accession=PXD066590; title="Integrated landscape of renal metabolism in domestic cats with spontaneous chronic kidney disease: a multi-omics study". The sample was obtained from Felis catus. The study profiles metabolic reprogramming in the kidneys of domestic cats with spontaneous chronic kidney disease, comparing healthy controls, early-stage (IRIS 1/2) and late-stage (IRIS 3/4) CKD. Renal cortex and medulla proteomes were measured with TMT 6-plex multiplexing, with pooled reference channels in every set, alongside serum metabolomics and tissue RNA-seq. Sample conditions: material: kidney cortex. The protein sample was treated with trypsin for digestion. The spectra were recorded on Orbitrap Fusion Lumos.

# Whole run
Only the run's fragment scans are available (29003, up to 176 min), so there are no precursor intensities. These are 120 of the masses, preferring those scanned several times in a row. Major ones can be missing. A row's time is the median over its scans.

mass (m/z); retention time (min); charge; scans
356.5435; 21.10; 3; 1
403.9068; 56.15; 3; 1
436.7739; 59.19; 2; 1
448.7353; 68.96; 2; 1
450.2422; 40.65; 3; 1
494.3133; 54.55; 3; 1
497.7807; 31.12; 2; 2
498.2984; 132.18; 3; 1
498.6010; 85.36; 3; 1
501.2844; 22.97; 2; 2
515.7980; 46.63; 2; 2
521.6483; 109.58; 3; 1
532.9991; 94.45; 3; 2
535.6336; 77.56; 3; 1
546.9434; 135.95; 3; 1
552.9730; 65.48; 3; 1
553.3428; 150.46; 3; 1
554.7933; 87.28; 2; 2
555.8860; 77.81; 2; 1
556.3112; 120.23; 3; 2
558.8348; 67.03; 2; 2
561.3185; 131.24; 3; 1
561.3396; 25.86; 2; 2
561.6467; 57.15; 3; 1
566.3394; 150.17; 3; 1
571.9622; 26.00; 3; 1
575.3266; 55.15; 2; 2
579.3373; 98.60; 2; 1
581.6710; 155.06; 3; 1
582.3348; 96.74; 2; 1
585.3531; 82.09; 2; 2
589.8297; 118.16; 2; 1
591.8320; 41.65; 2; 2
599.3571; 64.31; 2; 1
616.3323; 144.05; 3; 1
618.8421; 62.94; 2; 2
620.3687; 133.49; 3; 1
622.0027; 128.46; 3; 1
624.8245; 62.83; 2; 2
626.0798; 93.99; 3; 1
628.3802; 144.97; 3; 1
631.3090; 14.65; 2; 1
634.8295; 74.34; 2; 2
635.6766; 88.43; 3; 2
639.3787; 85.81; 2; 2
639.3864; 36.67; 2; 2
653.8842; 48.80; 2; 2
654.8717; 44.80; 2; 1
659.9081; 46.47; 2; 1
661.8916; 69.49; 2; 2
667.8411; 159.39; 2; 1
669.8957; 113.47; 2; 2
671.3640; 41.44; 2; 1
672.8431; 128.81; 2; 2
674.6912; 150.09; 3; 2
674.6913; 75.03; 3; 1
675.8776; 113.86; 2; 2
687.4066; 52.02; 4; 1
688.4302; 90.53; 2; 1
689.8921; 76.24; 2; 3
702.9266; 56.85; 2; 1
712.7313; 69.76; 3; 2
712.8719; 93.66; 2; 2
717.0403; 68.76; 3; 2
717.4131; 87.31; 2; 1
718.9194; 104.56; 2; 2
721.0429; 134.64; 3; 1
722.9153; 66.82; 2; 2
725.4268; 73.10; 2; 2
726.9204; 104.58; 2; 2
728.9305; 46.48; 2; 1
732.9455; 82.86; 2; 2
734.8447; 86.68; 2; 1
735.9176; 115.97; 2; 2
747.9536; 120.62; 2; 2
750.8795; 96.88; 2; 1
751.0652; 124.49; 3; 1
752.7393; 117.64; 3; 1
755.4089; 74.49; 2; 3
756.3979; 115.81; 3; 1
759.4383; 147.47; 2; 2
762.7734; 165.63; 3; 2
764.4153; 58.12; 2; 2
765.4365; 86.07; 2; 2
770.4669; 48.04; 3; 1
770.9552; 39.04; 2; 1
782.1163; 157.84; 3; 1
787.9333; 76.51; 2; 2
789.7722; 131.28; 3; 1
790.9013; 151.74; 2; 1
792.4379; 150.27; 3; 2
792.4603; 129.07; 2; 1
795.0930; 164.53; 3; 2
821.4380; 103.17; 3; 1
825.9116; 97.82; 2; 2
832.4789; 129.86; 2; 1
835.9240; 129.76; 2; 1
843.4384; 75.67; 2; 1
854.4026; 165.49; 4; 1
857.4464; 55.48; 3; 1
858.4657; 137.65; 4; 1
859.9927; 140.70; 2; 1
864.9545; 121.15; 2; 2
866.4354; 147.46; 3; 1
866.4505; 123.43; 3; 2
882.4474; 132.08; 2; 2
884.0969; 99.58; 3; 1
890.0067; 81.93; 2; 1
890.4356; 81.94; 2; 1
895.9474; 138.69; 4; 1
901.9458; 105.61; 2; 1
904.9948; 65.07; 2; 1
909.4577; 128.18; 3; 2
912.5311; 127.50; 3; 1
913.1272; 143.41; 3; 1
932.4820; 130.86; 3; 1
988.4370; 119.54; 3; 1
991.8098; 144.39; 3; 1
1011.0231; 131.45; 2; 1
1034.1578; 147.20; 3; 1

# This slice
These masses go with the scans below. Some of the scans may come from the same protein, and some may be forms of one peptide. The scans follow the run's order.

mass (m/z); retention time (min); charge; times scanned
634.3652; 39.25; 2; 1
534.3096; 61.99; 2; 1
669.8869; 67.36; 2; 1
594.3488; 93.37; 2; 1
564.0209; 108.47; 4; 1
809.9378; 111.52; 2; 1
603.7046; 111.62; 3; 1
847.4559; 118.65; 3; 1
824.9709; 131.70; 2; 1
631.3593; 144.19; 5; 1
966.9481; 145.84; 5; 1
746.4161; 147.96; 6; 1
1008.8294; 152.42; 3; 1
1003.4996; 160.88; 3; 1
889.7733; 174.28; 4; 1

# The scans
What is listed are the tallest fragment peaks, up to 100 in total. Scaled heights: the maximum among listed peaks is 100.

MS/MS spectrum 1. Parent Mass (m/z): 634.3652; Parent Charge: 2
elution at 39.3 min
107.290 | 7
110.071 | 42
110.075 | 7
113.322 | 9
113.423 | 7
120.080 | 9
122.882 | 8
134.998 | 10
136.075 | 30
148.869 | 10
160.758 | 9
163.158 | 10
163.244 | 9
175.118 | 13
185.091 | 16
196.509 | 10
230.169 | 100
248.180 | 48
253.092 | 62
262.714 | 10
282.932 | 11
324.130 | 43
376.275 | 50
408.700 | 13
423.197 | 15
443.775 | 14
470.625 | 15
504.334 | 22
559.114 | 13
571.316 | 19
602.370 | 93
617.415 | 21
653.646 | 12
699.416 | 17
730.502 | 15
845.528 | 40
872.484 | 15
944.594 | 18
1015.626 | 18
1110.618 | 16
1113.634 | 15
Peak identities: 376.275 y(1), 504.334 y(2), 617.415 y(3), 730.502 y(4), 845.528 y(5), 944.594 y(6), 1015.626 y(7), 253.092 b(2), 324.130 b(3), 423.197 b(4), 110.071 immonium H, 230.169 whole tag
Proposed peptide: DHAVDLIQK(tmt)
Estimated confidence: 0.99
Protein: C4a anaphylatoxin (A0ABI7YU38)

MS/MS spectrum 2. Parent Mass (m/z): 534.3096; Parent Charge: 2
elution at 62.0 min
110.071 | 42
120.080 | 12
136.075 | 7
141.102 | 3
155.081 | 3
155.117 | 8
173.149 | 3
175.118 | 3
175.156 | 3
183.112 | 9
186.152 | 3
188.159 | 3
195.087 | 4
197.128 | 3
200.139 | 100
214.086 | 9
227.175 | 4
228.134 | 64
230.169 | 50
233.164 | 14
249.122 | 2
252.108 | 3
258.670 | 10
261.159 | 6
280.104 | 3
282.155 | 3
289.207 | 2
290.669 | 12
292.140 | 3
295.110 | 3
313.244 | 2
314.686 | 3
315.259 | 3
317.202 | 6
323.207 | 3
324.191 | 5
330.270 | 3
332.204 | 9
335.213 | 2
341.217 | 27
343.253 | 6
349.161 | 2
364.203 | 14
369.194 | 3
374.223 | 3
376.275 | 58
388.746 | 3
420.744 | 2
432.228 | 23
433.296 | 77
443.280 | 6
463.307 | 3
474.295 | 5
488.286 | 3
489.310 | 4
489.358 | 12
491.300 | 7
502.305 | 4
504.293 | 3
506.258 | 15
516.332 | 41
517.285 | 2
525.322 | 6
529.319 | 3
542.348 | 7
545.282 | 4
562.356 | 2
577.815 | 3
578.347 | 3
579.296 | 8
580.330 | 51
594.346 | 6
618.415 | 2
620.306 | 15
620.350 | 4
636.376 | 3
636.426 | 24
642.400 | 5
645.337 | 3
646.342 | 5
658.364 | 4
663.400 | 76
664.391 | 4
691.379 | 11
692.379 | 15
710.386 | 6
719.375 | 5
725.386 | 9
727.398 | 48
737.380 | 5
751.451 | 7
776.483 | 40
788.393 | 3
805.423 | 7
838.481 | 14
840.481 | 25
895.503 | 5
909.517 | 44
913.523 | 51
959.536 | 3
Peak identities: none made
Proposed peptide: none found

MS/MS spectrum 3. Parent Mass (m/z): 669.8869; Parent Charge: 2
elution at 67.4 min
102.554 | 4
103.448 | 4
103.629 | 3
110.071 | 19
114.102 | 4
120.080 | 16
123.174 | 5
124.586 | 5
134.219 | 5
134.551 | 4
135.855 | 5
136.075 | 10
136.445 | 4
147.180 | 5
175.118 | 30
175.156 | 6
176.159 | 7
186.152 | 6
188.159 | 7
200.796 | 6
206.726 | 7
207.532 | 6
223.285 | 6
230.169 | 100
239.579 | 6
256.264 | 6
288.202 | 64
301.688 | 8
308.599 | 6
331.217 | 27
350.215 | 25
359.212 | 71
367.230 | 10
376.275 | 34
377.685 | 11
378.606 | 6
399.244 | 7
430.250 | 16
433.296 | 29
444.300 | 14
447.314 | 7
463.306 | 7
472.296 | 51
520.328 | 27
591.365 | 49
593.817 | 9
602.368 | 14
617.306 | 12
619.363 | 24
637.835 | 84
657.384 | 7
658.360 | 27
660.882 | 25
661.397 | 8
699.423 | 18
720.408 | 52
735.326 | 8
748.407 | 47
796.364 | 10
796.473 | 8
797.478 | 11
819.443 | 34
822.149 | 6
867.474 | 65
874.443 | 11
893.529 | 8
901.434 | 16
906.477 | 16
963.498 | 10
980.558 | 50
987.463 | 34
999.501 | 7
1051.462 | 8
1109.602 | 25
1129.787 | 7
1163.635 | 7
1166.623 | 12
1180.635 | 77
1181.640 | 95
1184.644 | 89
Peak identities: 376.275 y(1), 463.306 y(2), 591.365 y(3), 720.408 y(4), 867.474 y(5), 980.558 y(6), 359.212 b(1), 472.296 b(2), 619.363 b(3), 748.407 b(4), 963.498 b(6), 331.217 a(1), 444.300 a(2), 660.882 precursor-H2O++, 120.080 immonium F, 230.169 whole tag
Proposed peptide: (tmt)-ELFEQSK(tmt)
Estimated confidence: 0.99
Protein: ALMS motif domain-containing protein (ALMS1, A0ABI7Z5Y4)

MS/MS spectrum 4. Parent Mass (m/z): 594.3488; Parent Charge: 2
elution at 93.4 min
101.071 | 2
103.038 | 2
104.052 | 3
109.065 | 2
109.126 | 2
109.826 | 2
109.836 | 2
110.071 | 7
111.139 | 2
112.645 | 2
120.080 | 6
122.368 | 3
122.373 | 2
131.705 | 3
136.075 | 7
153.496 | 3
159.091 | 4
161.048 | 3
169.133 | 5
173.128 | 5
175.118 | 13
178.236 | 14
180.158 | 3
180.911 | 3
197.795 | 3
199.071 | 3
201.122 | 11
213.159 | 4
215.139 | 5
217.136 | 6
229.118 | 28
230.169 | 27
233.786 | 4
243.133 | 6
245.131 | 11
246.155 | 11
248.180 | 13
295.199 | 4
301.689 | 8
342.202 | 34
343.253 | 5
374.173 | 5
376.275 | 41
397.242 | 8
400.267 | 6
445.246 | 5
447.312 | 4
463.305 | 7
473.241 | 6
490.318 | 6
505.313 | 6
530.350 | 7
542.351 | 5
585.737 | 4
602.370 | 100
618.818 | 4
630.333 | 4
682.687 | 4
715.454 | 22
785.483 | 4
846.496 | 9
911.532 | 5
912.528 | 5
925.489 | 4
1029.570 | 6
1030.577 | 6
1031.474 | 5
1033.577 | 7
Peak identities: 376.275 y(1), 505.313 y(2), 602.370 y(3), 715.454 y(4), 846.496 y(5), 229.118 b(2), 342.202 b(3), 473.241 b(4), 201.122 a(2), 445.246 a(4), 215.139 EL-CO internal, 217.136 LM-CO internal, 243.133 EL internal, 245.131 LM internal, 374.173 ELM internal, 104.052 immonium M, 230.169 whole tag
Proposed peptide: VELMLPEK(tmt)
Estimated confidence: 0.99
Protein: Mitochondrial pyruvate carrier (MPC2, A0ABI7WJH7)

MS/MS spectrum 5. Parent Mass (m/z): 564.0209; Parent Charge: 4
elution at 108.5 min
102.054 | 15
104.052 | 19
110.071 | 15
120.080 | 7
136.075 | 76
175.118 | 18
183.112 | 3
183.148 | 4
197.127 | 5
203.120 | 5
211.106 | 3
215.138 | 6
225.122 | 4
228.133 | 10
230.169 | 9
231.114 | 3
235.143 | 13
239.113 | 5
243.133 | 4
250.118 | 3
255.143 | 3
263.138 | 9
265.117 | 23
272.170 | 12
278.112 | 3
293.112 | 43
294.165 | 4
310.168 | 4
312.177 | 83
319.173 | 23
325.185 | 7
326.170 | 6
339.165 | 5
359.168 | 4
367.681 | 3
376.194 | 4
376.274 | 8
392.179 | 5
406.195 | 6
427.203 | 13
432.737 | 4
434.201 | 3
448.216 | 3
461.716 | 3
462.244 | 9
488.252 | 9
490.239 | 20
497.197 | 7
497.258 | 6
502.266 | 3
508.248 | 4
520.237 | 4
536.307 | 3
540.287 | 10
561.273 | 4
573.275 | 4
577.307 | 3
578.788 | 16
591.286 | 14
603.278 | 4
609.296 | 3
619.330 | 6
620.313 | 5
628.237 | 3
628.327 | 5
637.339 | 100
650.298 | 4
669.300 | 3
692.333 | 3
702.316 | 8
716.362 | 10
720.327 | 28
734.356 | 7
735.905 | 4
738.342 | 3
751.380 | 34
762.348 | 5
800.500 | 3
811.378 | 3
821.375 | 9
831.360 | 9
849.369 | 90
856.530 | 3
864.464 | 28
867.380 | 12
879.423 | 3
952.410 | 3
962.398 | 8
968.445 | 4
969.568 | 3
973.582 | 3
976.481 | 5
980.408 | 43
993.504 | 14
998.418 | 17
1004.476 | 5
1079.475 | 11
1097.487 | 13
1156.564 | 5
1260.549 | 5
Peak identities: 175.118 y(1), 312.177 y(2), 427.203 y(3), 540.287 y(4), 637.339 y(5), 319.173 y(5)++, 751.380 y(6), 376.194 y(6)++, 864.464 y(7), 432.737 y(7)++, 993.504 y(8), 497.258 y(8)++, 1156.564 y(9), 578.788 y(9)++, 628.327 y(10)++, 508.248 b(5), 609.296 b(6), 738.342 b(7), 867.380 b(8), 998.418 b(9), 1097.487 b(10), 1260.549 b(11), 294.165 y(2)-H2O, 619.330 y(5)-H2O, 620.313 y(5)-NH3, 310.168 y(5)-H2O++, 734.356 y(6)-NH3, 367.681 y(6)-NH3++, 976.481 y(8)-NH3, 488.252 y(8)-H2O++, 490.239 b(5)-H2O, 591.286 b(6)-H2O, 720.327 b(7)-H2O, 849.369 b(8)-H2O, 980.408 b(9)-H2O, 1079.475 b(10)-H2O, 102.054 a(1), 203.120 MV-CO internal, 215.138 EL-CO internal, 225.122 EL-H2O internal, 228.133 LN internal, 231.114 MV internal, 235.143 VY-CO internal, 239.113 HT internal, 243.133 EL internal, 263.138 VY internal, 265.117 YE-CO internal, 293.112 YE internal, 325.185 LNP internal, 326.170 PLD internal, 392.179 VYE internal, 406.195 YEL internal, 497.197 HTEE internal, 520.237 YELN internal, 104.052 immonium M, 110.071 immonium H, 136.075 immonium Y
Proposed peptide: EGAIHTEEMVYELNPLDHR
Estimated confidence: 0.99
Protein: C4a anaphylatoxin (A0ABI7YU38)

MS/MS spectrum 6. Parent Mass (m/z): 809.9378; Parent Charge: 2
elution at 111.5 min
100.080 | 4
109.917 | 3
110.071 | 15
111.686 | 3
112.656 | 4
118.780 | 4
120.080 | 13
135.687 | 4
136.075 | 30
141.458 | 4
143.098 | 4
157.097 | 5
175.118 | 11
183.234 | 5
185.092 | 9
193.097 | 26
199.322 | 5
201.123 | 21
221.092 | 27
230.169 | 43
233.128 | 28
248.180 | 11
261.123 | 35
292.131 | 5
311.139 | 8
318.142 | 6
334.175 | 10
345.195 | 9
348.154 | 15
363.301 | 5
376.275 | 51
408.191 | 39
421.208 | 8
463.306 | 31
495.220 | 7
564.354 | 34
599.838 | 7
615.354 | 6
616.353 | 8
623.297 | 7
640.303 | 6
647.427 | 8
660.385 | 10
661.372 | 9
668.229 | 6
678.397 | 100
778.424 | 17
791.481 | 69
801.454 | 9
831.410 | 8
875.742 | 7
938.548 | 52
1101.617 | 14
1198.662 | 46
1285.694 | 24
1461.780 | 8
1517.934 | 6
Peak identities: 376.275 y(1), 463.306 y(2), 564.354 y(3), 678.397 y(4), 791.481 y(5), 938.548 y(6), 1101.617 y(7), 1198.662 y(8), 599.838 y(8)++, 1285.694 y(9), 221.092 b(2), 334.175 b(3), 421.208 b(4), 660.385 y(4)-H2O, 661.372 y(4)-NH3, 193.097 a(2), 157.097 SP-CO internal, 185.092 SP internal, 201.123 IS internal, 233.128 PY-CO internal, 261.123 PY internal, 311.139 YF internal, 348.154 SPY internal, 408.191 PYF internal, 495.220 SPYF internal, 120.080 immonium F, 136.075 immonium Y, 230.169 whole tag
Proposed peptide: GYISPYFINTSK(tmt)
Estimated confidence: 0.99
Protein: 60 kDa heat shock protein, mitochondrial (A0ABI7YC12)

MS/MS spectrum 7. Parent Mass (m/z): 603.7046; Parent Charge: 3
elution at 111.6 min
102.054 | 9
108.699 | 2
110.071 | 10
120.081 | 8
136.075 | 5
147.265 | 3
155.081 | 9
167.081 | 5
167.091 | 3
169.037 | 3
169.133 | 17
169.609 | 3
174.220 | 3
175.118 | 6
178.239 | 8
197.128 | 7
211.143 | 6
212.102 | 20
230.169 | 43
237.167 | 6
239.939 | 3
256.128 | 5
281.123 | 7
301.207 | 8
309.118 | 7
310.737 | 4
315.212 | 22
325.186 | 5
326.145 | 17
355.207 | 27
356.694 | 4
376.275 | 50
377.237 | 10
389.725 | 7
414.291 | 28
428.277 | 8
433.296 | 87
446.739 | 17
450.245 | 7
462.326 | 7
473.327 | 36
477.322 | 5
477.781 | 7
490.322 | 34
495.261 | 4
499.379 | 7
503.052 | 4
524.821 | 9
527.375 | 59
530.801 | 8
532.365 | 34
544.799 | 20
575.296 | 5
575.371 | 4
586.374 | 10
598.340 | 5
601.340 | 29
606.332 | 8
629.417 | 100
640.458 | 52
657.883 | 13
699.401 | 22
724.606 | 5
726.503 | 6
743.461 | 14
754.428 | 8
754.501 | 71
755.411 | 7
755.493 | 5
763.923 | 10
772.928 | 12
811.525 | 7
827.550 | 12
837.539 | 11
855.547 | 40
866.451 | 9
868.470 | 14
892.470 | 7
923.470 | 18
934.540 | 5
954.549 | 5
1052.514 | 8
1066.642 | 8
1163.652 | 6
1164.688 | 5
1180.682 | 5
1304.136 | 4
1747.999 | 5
Peak identities: 376.275 y(1), 433.296 y(2), 532.365 y(3), 629.417 y(4), 315.212 y(4)++, 743.461 y(5), 954.549 y(7), 477.781 y(7)++, 301.207 b(1), 414.291 b(2), 527.375 b(3), 640.458 b(4), 754.501 b(5), 855.547 b(6), 1066.642 b(8), 1180.682 b(9), 837.539 b(6)-H2O, 1163.652 b(9)-NH3, 499.379 a(3), 726.503 a(5), 827.550 a(6), 169.133 PV-CO internal, 197.128 PV internal, 212.102 PN internal, 326.145 PNN internal, 230.169 whole tag
Proposed peptide: (tmt)-ALILNTPNNPVGK(tmt)
Estimated confidence: 0.99
Protein: Aminotransferase class I/classII large domain-containing protein (KYAT1, A0ABI8AII4)

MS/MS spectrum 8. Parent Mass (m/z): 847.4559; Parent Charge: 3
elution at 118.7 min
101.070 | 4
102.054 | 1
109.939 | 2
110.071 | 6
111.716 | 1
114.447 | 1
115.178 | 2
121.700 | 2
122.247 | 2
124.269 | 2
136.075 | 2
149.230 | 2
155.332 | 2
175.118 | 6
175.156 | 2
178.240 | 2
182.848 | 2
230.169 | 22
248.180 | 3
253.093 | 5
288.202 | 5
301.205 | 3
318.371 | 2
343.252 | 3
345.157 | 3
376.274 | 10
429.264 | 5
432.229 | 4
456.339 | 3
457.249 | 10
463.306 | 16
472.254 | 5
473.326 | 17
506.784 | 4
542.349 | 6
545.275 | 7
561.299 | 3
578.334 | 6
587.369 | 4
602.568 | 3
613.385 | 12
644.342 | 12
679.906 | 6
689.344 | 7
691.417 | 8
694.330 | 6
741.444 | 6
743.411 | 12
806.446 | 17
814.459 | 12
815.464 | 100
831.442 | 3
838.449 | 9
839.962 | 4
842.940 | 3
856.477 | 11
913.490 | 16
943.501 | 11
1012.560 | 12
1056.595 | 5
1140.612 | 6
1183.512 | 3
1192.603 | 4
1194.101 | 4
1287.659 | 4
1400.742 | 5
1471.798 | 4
Peak identities: 376.274 y(1), 463.306 y(2), 578.334 y(3), 691.417 y(4), 806.446 y(5), 943.501 y(6), 472.254 y(6)++, 1056.595 y(7), 1287.659 y(9), 1400.742 y(10), 842.940 y(13)++, 301.205 b(1), 429.264 b(2), 542.349 b(3), 613.385 b(4), 741.444 b(5), 856.477 b(6), 913.490 b(7), 1012.560 b(8), 1140.612 b(9), 561.299 y(3)-NH3, 253.093 HD internal, 345.157 LC(cam)A internal, 101.070 immonium Q, 110.071 immonium H, 230.169 whole tag
Proposed peptide: (tmt)-AQLAQDGVQLC(cam)ALHDLDSK(tmt)
Estimated confidence: 0.99
Protein: Carbohydrate deacetylase (YDJC, A0ABI8AKE8)

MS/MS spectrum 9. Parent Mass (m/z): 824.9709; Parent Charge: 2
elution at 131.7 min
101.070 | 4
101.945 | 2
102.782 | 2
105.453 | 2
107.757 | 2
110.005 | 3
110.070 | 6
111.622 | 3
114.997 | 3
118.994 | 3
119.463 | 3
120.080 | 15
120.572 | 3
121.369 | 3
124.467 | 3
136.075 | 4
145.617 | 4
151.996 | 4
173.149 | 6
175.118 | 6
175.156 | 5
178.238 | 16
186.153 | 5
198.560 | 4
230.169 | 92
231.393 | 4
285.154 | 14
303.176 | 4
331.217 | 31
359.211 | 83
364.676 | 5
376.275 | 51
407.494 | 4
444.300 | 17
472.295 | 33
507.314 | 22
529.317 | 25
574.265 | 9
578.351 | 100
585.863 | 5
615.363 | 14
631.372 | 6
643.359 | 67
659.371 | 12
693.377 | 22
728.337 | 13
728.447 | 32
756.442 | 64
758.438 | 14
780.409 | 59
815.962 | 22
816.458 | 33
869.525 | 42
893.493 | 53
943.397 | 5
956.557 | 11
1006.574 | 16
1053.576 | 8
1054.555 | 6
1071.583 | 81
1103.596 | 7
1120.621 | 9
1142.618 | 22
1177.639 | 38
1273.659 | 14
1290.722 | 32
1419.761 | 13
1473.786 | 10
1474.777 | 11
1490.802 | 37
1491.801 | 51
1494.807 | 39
Peak identities: 376.275 y(1), 507.314 y(2), 578.351 y(3), 693.377 y(4), 780.409 y(5), 893.493 y(6), 1006.574 y(7), 1120.621 y(8), 1177.639 y(9), 1290.722 y(10), 359.211 b(1), 472.295 b(2), 529.317 b(3), 643.359 b(4), 756.442 b(5), 869.525 b(6), 956.557 b(7), 1071.583 b(8), 1142.618 b(9), 1273.659 b(10), 1103.596 y(8)-NH3, 1053.576 b(8)-H2O, 1054.555 b(8)-NH3, 331.217 a(1), 444.300 a(2), 615.363 a(4), 728.447 a(5), 815.962 precursor-H2O++, 816.458 precursor-NH3++, 285.154 IGN internal, 230.169 whole tag
Proposed peptide: (tmt)-EIGNIISDAMK(tmt)
Estimated confidence: 0.99
Protein: 60 kDa heat shock protein, mitochondrial (A0ABI7YC12)

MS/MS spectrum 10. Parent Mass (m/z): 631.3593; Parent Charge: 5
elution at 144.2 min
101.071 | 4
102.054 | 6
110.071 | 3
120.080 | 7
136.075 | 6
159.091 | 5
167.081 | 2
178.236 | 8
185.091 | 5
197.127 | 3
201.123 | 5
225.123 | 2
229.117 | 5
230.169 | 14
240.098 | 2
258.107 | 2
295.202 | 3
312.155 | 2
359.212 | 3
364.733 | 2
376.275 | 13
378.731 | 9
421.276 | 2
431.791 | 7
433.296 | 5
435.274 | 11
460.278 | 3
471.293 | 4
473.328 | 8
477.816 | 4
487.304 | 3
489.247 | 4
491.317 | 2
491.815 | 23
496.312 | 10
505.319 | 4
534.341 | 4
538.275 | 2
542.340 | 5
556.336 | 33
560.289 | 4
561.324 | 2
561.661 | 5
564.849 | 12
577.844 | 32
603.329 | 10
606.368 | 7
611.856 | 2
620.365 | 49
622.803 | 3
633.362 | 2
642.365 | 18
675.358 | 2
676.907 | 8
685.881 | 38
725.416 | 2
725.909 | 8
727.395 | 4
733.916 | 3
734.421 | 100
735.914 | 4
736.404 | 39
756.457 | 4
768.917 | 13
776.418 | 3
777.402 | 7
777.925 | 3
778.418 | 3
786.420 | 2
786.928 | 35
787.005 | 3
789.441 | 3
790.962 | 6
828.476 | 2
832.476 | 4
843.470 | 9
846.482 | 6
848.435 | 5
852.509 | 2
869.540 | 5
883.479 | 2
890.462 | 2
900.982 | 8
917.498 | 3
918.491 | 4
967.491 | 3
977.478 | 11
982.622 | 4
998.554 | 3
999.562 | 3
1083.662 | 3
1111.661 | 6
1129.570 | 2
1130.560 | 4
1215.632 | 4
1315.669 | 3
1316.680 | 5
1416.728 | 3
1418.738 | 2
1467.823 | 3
Peak identities: 376.275 y(1), 505.319 y(2), 431.791 y(3)++, 496.312 y(4)++, 577.844 y(5)++, 642.365 y(6)++, 685.881 y(7)++, 736.404 y(8)++, 786.928 y(9)++, 843.470 y(10)++, 900.982 y(11)++, 756.457 b(4), 378.731 b(4)++, 869.540 b(5), 435.274 b(5)++, 982.622 b(6), 491.815 b(6)++, 1111.661 b(7), 556.336 b(7)++, 620.365 b(8)++, 676.907 b(9)++, 1467.823 b(10), 734.421 b(10)++, 790.962 b(11)++, 487.304 y(2)-H2O, 633.362 y(6)-H2O++, 727.395 y(8)-H2O++, 777.925 y(9)-H2O++, 778.418 y(9)-NH3++, 852.509 b(5)-NH3, 611.856 b(8)-NH3++, 725.416 b(10)-H2O++, 725.909 b(10)-NH3++, 832.476 b(12)-H2O++, 201.123 LD-CO internal, 229.117 LD internal, 240.098 QE-H2O internal, 258.107 QE internal, 101.071 immonium Q, 102.054 immonium E, 136.075 immonium Y, 230.169 whole tag
Proposed peptide: (tmt)-RIQEIIEQLDITTSEYEK(tmt)EK(tmt)
Estimated confidence: 0.99
Protein: 60 kDa heat shock protein, mitochondrial (A0ABI7YC12)

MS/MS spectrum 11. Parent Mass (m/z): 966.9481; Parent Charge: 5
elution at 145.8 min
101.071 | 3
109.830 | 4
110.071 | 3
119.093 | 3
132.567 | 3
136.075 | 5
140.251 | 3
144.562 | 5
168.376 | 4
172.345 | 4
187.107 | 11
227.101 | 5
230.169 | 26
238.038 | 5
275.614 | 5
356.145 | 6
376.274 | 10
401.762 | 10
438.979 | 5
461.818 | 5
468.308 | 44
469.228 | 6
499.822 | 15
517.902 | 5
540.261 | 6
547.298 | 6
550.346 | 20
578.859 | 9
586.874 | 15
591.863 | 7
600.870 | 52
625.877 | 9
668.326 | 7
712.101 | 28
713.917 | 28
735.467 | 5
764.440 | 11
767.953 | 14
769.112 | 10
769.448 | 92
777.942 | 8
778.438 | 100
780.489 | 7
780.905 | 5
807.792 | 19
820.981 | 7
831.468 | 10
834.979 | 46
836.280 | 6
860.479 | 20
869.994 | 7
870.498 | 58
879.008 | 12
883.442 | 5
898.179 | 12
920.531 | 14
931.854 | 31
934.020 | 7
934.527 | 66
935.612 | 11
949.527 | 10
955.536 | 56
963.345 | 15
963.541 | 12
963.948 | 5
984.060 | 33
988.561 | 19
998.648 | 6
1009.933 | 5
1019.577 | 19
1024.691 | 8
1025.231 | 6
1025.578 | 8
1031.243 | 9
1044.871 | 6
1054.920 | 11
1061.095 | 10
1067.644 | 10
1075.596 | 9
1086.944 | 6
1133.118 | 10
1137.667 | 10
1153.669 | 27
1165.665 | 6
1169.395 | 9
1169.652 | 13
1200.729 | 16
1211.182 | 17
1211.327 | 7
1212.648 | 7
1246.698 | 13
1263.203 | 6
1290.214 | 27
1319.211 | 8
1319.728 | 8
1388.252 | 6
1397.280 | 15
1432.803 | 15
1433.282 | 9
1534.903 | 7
Peak identities: 376.274 y(1), 935.612 y(4), 468.308 y(4)++, 1137.667 y(6), 625.877 y(7)++, 1534.903 y(10), 767.953 y(10)++, 1067.644 y(13)++, 712.101 y(13)+++, 1153.669 y(15)++, 769.448 y(15)+++, 1211.182 y(16)++, 807.792 y(16)+++, 1246.698 y(17)++, 831.468 y(17)+++, 1290.214 y(18)++, 860.479 y(18)+++, 898.179 y(19)+++, 1397.280 y(20)++, 931.854 y(20)+++, 1432.803 y(21)++, 955.536 y(21)+++, 988.561 y(22)+++, 1031.243 y(23)+++, 1054.920 y(24)+++, 401.762 b(3)++, 499.822 b(5)++, 550.346 b(6)++, 1200.729 b(7), 600.870 b(7)++, 713.917 b(9)++, 778.438 b(10)++, 834.979 b(11)++, 870.498 b(12)++, 934.527 b(13)++, 984.060 b(14)++, 1019.577 b(15)++, 1263.203 b(20)++, 591.863 b(7)-H2O++, 1061.095 b(16)-H2O++, 963.345 precursor-H2O^5, 963.541 precursor-NH3^5, 227.101 PE internal, 356.145 PEE internal, 469.228 PEEI internal, 540.261 PEEIA internal, 668.326 PEEIAQ internal, 101.071 immonium Q, 230.169 whole tag
Proposed peptide: (tmt)-QSK(tmt)PVTTPEEIAQVATISAN(deam)GDK(tmt)EIGNIISDAMK(tmt)K(tmt)
Estimated confidence: 0.95
Protein: 60 kDa heat shock protein, mitochondrial (A0ABI7YC12)

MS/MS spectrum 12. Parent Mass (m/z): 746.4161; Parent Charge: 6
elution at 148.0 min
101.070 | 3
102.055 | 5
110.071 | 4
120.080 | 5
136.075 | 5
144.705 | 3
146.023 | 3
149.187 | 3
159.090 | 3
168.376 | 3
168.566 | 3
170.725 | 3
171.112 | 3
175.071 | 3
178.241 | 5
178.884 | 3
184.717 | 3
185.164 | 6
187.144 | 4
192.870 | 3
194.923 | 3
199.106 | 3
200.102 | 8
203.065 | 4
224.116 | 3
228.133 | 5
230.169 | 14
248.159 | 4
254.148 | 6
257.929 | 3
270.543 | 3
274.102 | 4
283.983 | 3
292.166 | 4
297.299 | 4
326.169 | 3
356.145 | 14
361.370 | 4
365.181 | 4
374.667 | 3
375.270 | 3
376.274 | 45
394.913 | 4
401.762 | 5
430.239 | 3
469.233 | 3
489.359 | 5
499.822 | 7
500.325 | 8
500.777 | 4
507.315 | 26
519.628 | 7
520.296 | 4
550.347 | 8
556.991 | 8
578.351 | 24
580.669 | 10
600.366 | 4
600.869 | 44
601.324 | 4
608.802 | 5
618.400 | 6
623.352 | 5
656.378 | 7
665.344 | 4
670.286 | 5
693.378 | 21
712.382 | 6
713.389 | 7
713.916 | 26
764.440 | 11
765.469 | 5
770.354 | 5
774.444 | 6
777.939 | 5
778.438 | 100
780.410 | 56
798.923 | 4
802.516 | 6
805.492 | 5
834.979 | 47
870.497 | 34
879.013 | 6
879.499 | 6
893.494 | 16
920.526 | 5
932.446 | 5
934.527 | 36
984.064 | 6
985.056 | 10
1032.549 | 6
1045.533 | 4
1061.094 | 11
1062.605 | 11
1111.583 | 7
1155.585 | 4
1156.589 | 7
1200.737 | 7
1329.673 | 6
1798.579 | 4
Compared with scan 11, this peptide measures about 357.25 Da lighter. The peaks in common include that scan's b(7)++, b(9)++, b(10)++, b(11)++, b(12)++, b(13)++, b(14)++ and y(1). Shifted by that mass, divided by the ion's charge: that scan's y(4) to 578.351 (y(3) here), y(6) to 780.410 (y(5) here), y(16)++ to 1032.549 (y(15)++ here), y(17)+++ to 712.382 (y(16)+++ here), y(18)++ to 1111.583 (y(17)++ here).
Peak identities: 376.274 y(1), 507.315 y(2), 578.351 y(3), 693.378 y(4), 780.410 y(5), 893.494 y(6), 1032.549 y(15)++, 712.382 y(16)+++, 1111.583 y(17)++, 802.516 b(3), 401.762 b(3)++, 499.822 b(5)++, 550.347 b(6)++, 1200.737 b(7), 600.869 b(7)++, 713.916 b(9)++, 778.438 b(10)++, 834.979 b(11)++, 870.497 b(12)++, 934.527 b(13)++, 984.064 b(14)++, 1061.094 b(16)-H2O++, 171.112 VA internal, 175.071 SD-CO internal, 199.106 TP internal, 200.102 AQ internal, 203.065 SD internal, 228.133 QV internal, 274.102 SAN(deam) internal, 356.145 PEE internal, 101.070 immonium Q, 102.055 immonium E, 230.169 whole tag, 500.325 b(5)++ M+1
Proposed peptide: (tmt)-QSK(tmt)PVTTPEEIAQVATISAN(deam)GDK(tmt)EIGNIISDAMK(tmt)
Estimated confidence: 0.75
Competing matches: (tmt)-QSK(tmt)PVTTPEEIAQVATISANGDK(tmt)EIGN(deam)IISDAMK(tmt), 0.10; none of these, 0.15
Protein: 60 kDa heat shock protein, mitochondrial (A0ABI7YC12)

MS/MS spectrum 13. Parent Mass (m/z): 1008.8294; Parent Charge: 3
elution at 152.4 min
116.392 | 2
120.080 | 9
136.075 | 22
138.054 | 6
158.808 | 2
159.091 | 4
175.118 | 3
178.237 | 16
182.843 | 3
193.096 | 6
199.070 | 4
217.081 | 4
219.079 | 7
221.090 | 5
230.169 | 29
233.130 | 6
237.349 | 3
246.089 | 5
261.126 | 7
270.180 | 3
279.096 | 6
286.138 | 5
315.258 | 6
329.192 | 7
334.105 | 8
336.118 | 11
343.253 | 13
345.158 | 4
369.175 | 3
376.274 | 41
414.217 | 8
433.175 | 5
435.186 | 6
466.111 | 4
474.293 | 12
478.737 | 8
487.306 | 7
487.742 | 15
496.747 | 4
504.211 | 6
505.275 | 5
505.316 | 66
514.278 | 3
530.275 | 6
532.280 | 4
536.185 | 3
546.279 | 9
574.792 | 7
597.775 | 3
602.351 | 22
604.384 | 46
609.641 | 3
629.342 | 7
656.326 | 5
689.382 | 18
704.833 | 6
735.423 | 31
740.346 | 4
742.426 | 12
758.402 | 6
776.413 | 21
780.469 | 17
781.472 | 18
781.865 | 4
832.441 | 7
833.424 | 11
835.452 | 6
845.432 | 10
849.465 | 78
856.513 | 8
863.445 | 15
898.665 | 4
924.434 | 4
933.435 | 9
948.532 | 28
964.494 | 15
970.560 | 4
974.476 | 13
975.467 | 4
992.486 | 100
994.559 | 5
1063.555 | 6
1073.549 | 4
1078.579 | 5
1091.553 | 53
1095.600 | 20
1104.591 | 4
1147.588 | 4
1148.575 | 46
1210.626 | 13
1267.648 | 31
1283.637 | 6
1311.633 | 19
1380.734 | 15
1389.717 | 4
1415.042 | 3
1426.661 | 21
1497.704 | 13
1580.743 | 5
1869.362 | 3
Peak identities: 376.274 y(1), 505.316 y(2), 604.384 y(3), 735.423 y(4), 849.465 y(5), 948.532 y(6), 1095.600 y(7), 1210.626 y(8), 1267.648 y(9), 1380.734 y(10), 343.253 b(1), 474.293 b(2), 602.351 b(3), 689.382 b(4), 776.413 b(5), 863.445 b(6), 992.486 b(7), 1091.553 b(8), 1148.575 b(9), 1311.633 b(10), 1426.661 b(11), 1497.704 b(12), 487.306 y(2)-H2O, 832.441 y(5)-NH3, 1078.579 y(7)-NH3, 758.402 b(5)-H2O, 845.432 b(6)-H2O, 974.476 b(7)-H2O, 975.467 b(7)-NH3, 1073.549 b(8)-H2O, 1580.743 b(13)-CH4SO, 315.258 a(1), 835.452 a(6), 964.494 a(7), 1063.555 a(8), 1283.637 a(10), 193.096 GY-CO internal, 199.070 SE-H2O internal, 217.081 SE internal, 219.079 AM(ox) internal, 221.090 GY internal, 233.130 M(ox)L-CO internal, 246.089 NM internal, 261.126 M(ox)L internal, 279.096 YD internal, 286.138 EVG internal, 334.105 DAM(ox) internal, 336.118 GYD internal, 345.158 VNM internal, 433.175 M(ox)LGD internal, 435.186 VGYD internal, 120.080 immonium F, 136.075 immonium Y, 230.169 whole tag
Proposed peptide: (tmt)-IMQSSSEVGYDAM(ox)LGDFVNMVEK(tmt)
Estimated confidence: 0.99
Protein: 60 kDa heat shock protein, mitochondrial (A0ABI7YC12)
Likely also present: (tmt)-GGADVIINC(cam)TGVWAGSLQPDPLLQPGR [z=3] - 175.118 y(1), 329.192 y(3), 530.275 b(4), 629.342 b(5), 742.426 b(6), 780.469 y(7)

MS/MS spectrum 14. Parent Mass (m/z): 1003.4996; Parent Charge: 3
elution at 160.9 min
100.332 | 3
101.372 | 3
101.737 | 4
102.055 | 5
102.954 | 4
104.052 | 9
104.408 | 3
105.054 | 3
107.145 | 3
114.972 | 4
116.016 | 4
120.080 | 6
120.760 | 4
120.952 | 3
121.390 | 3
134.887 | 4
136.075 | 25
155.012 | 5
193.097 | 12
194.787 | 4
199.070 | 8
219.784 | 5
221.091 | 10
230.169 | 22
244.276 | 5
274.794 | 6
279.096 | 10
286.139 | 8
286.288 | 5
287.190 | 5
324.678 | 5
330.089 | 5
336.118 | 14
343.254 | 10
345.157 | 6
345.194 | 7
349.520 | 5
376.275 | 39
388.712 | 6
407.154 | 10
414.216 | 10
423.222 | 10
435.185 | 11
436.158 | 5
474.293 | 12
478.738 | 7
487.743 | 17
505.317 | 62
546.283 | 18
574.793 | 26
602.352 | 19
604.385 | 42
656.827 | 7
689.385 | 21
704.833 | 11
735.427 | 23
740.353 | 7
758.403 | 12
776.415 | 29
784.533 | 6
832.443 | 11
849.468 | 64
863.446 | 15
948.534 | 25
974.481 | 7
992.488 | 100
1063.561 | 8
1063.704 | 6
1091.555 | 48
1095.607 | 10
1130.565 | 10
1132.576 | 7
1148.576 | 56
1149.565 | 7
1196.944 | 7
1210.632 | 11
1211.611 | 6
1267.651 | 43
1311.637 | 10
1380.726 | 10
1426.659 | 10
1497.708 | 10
Compared with scan 13, the neutral mass is about 15.99 Da lighter. Recurring here: that scan's y(3), y(4), y(5), y(6), y(7), y(8), y(9) and y(10).
Peak identities: 376.275 y(1), 505.317 y(2), 604.385 y(3), 735.427 y(4), 849.468 y(5), 948.534 y(6), 1095.607 y(7), 1210.632 y(8), 1267.651 y(9), 1380.726 y(10), 343.254 b(1), 474.293 b(2), 602.352 b(3), 689.385 b(4), 776.415 b(5), 863.446 b(6), 992.488 b(7), 1091.555 b(8), 1148.576 b(9), 1311.637 b(10), 1426.659 b(11), 1497.708 b(12), 832.443 y(5)-NH3, 758.403 b(5)-H2O, 974.481 b(7)-H2O, 1130.565 b(9)-H2O, 1063.561 a(8), 193.097 GY-CO internal, 221.091 GY internal, 279.096 YD internal, 286.139 EVG internal, 336.118 GYD internal, 345.157 VNM internal, 407.154 GYDA internal, 435.185 VGYD internal, 102.055 immonium E, 104.052 immonium M, 120.080 immonium F, 136.075 immonium Y, 230.169 whole tag
Proposed peptide: (tmt)-IMQSSSEVGYDAMLGDFVNMVEK(tmt)
Estimated confidence: 0.99
Protein: 60 kDa heat shock protein, mitochondrial (A0ABI7YC12)

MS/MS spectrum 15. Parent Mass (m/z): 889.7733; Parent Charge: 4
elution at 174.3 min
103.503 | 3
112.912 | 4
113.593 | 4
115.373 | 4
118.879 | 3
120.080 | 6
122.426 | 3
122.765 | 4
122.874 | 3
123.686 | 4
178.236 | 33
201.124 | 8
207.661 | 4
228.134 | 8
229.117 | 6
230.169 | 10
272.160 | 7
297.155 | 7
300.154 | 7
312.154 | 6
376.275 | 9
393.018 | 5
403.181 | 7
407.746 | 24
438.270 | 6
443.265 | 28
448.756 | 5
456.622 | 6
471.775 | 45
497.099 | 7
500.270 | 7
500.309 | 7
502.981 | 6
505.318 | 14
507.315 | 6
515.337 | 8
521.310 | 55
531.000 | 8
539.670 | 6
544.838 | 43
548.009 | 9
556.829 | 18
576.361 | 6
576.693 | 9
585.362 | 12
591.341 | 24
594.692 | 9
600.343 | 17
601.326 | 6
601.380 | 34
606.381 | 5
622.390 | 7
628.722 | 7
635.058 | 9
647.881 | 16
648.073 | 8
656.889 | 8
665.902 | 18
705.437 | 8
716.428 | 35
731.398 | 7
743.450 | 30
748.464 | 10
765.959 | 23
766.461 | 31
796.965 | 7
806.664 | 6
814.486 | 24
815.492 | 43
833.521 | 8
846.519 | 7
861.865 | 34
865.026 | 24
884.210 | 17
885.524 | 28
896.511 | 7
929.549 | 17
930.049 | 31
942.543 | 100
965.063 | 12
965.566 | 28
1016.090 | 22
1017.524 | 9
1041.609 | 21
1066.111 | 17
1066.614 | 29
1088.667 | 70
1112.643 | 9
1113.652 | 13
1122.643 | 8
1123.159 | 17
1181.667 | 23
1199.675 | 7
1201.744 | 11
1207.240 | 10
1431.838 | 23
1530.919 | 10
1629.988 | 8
Peak identities: 376.275 y(1), 505.318 y(2), 1088.667 y(5), 544.838 y(5)++, 1201.744 y(6), 601.380 y(6)++, 665.902 y(7)++, 1431.838 y(8), 716.428 y(8)++, 1530.919 y(9), 765.959 y(9)++, 1629.988 y(10), 815.492 y(10)++, 865.026 y(11)++, 929.549 y(12)++, 965.063 y(13)++, 1066.111 y(15)++, 1122.643 y(16)++, 515.337 b(3), 743.450 b(5), 814.486 b(6), 885.524 b(7), 942.543 b(8), 1041.609 b(9), 1112.643 b(10), 1199.675 b(11), 656.889 y(7)-H2O++, 1113.652 y(16)-H2O++, 1181.667 b(11)-H2O, 201.124 SL internal, 228.134 AGV internal, 229.117 LD internal, 272.160 ASL internal, 300.154 LDA internal, 403.181 TTAE internal, 230.169 whole tag, 766.461 y(9)++ M+1, 930.049 y(12)++ M+1, 965.566 y(13)++ M+1, 1066.614 y(15)++ M+1
Proposed peptide: (tmt)-TALLDAAGVASLLTTAEVVVTEIPK(tmt)EEK(tmt)
Estimated confidence: 0.99
Protein: 60 kDa heat shock protein, mitochondrial (A0ABI7YC12)

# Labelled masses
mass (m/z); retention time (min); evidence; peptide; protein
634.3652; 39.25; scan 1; DHAVDLIQK(tmt); C4a anaphylatoxin (A0ABI7YU38)
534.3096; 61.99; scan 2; unlabelled; -
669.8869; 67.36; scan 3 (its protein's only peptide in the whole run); (tmt)-ELFEQSK(tmt); ALMS1 (rests on one peptide)
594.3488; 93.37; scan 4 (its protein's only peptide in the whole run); VELMLPEK(tmt); MPC2 (rests on one peptide)
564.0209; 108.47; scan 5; EGAIHTEEMVYELNPLDHR; C4a anaphylatoxin (A0ABI7YU38)
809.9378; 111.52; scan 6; GYISPYFINTSK(tmt); 60 kDa heat shock protein, mitochondrial (A0ABI7YC12)
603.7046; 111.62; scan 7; (tmt)-ALILNTPNNPVGK(tmt); KYAT1
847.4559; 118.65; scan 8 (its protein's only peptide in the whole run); (tmt)-AQLAQDGVQLC(cam)ALHDLDSK(tmt); YDJC (rests on one peptide)
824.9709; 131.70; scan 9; (tmt)-EIGNIISDAMK(tmt); 60 kDa heat shock protein, mitochondrial (A0ABI7YC12)
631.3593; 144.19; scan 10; (tmt)-RIQEIIEQLDITTSEYEK(tmt)EK(tmt); 60 kDa heat shock protein, mitochondrial (A0ABI7YC12)
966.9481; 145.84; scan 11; (tmt)-QSK(tmt)PVTTPEEIAQVATISAN(deam)GDK(tmt)EIGNIISDAMK(tmt)K(tmt); 60 kDa heat shock protein, mitochondrial (A0ABI7YC12)
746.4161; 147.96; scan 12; (tmt)-QSK(tmt)PVTTPEEIAQVATISAN(deam)GDK(tmt)EIGNIISDAMK(tmt) (site uncertain); 60 kDa heat shock protein, mitochondrial (A0ABI7YC12)
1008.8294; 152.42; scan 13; (tmt)-IMQSSSEVGYDAM(ox)LGDFVNMVEK(tmt); 60 kDa heat shock protein, mitochondrial (A0ABI7YC12)
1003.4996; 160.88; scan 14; (tmt)-IMQSSSEVGYDAMLGDFVNMVEK(tmt); 60 kDa heat shock protein, mitochondrial (A0ABI7YC12)
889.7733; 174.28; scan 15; (tmt)-TALLDAAGVASLLTTAEVVVTEIPK(tmt)EEK(tmt); 60 kDa heat shock protein, mitochondrial (A0ABI7YC12)

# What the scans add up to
- Scans 1 and 5: 2 peptides of C4a anaphylatoxin (A0ABI7YU38). These scans cover residues 1040-1058 and 1147-1155 of its 1848 residues.
- Scans 6, 9, 10, 11, 12, 13, 14 and 15: 7 peptides of 60 kDa heat shock protein, mitochondrial (A0ABI7YC12). These scans cover residues 158-192, 212-223, 360-379, 484-506 and 517-544 of its 563 residues.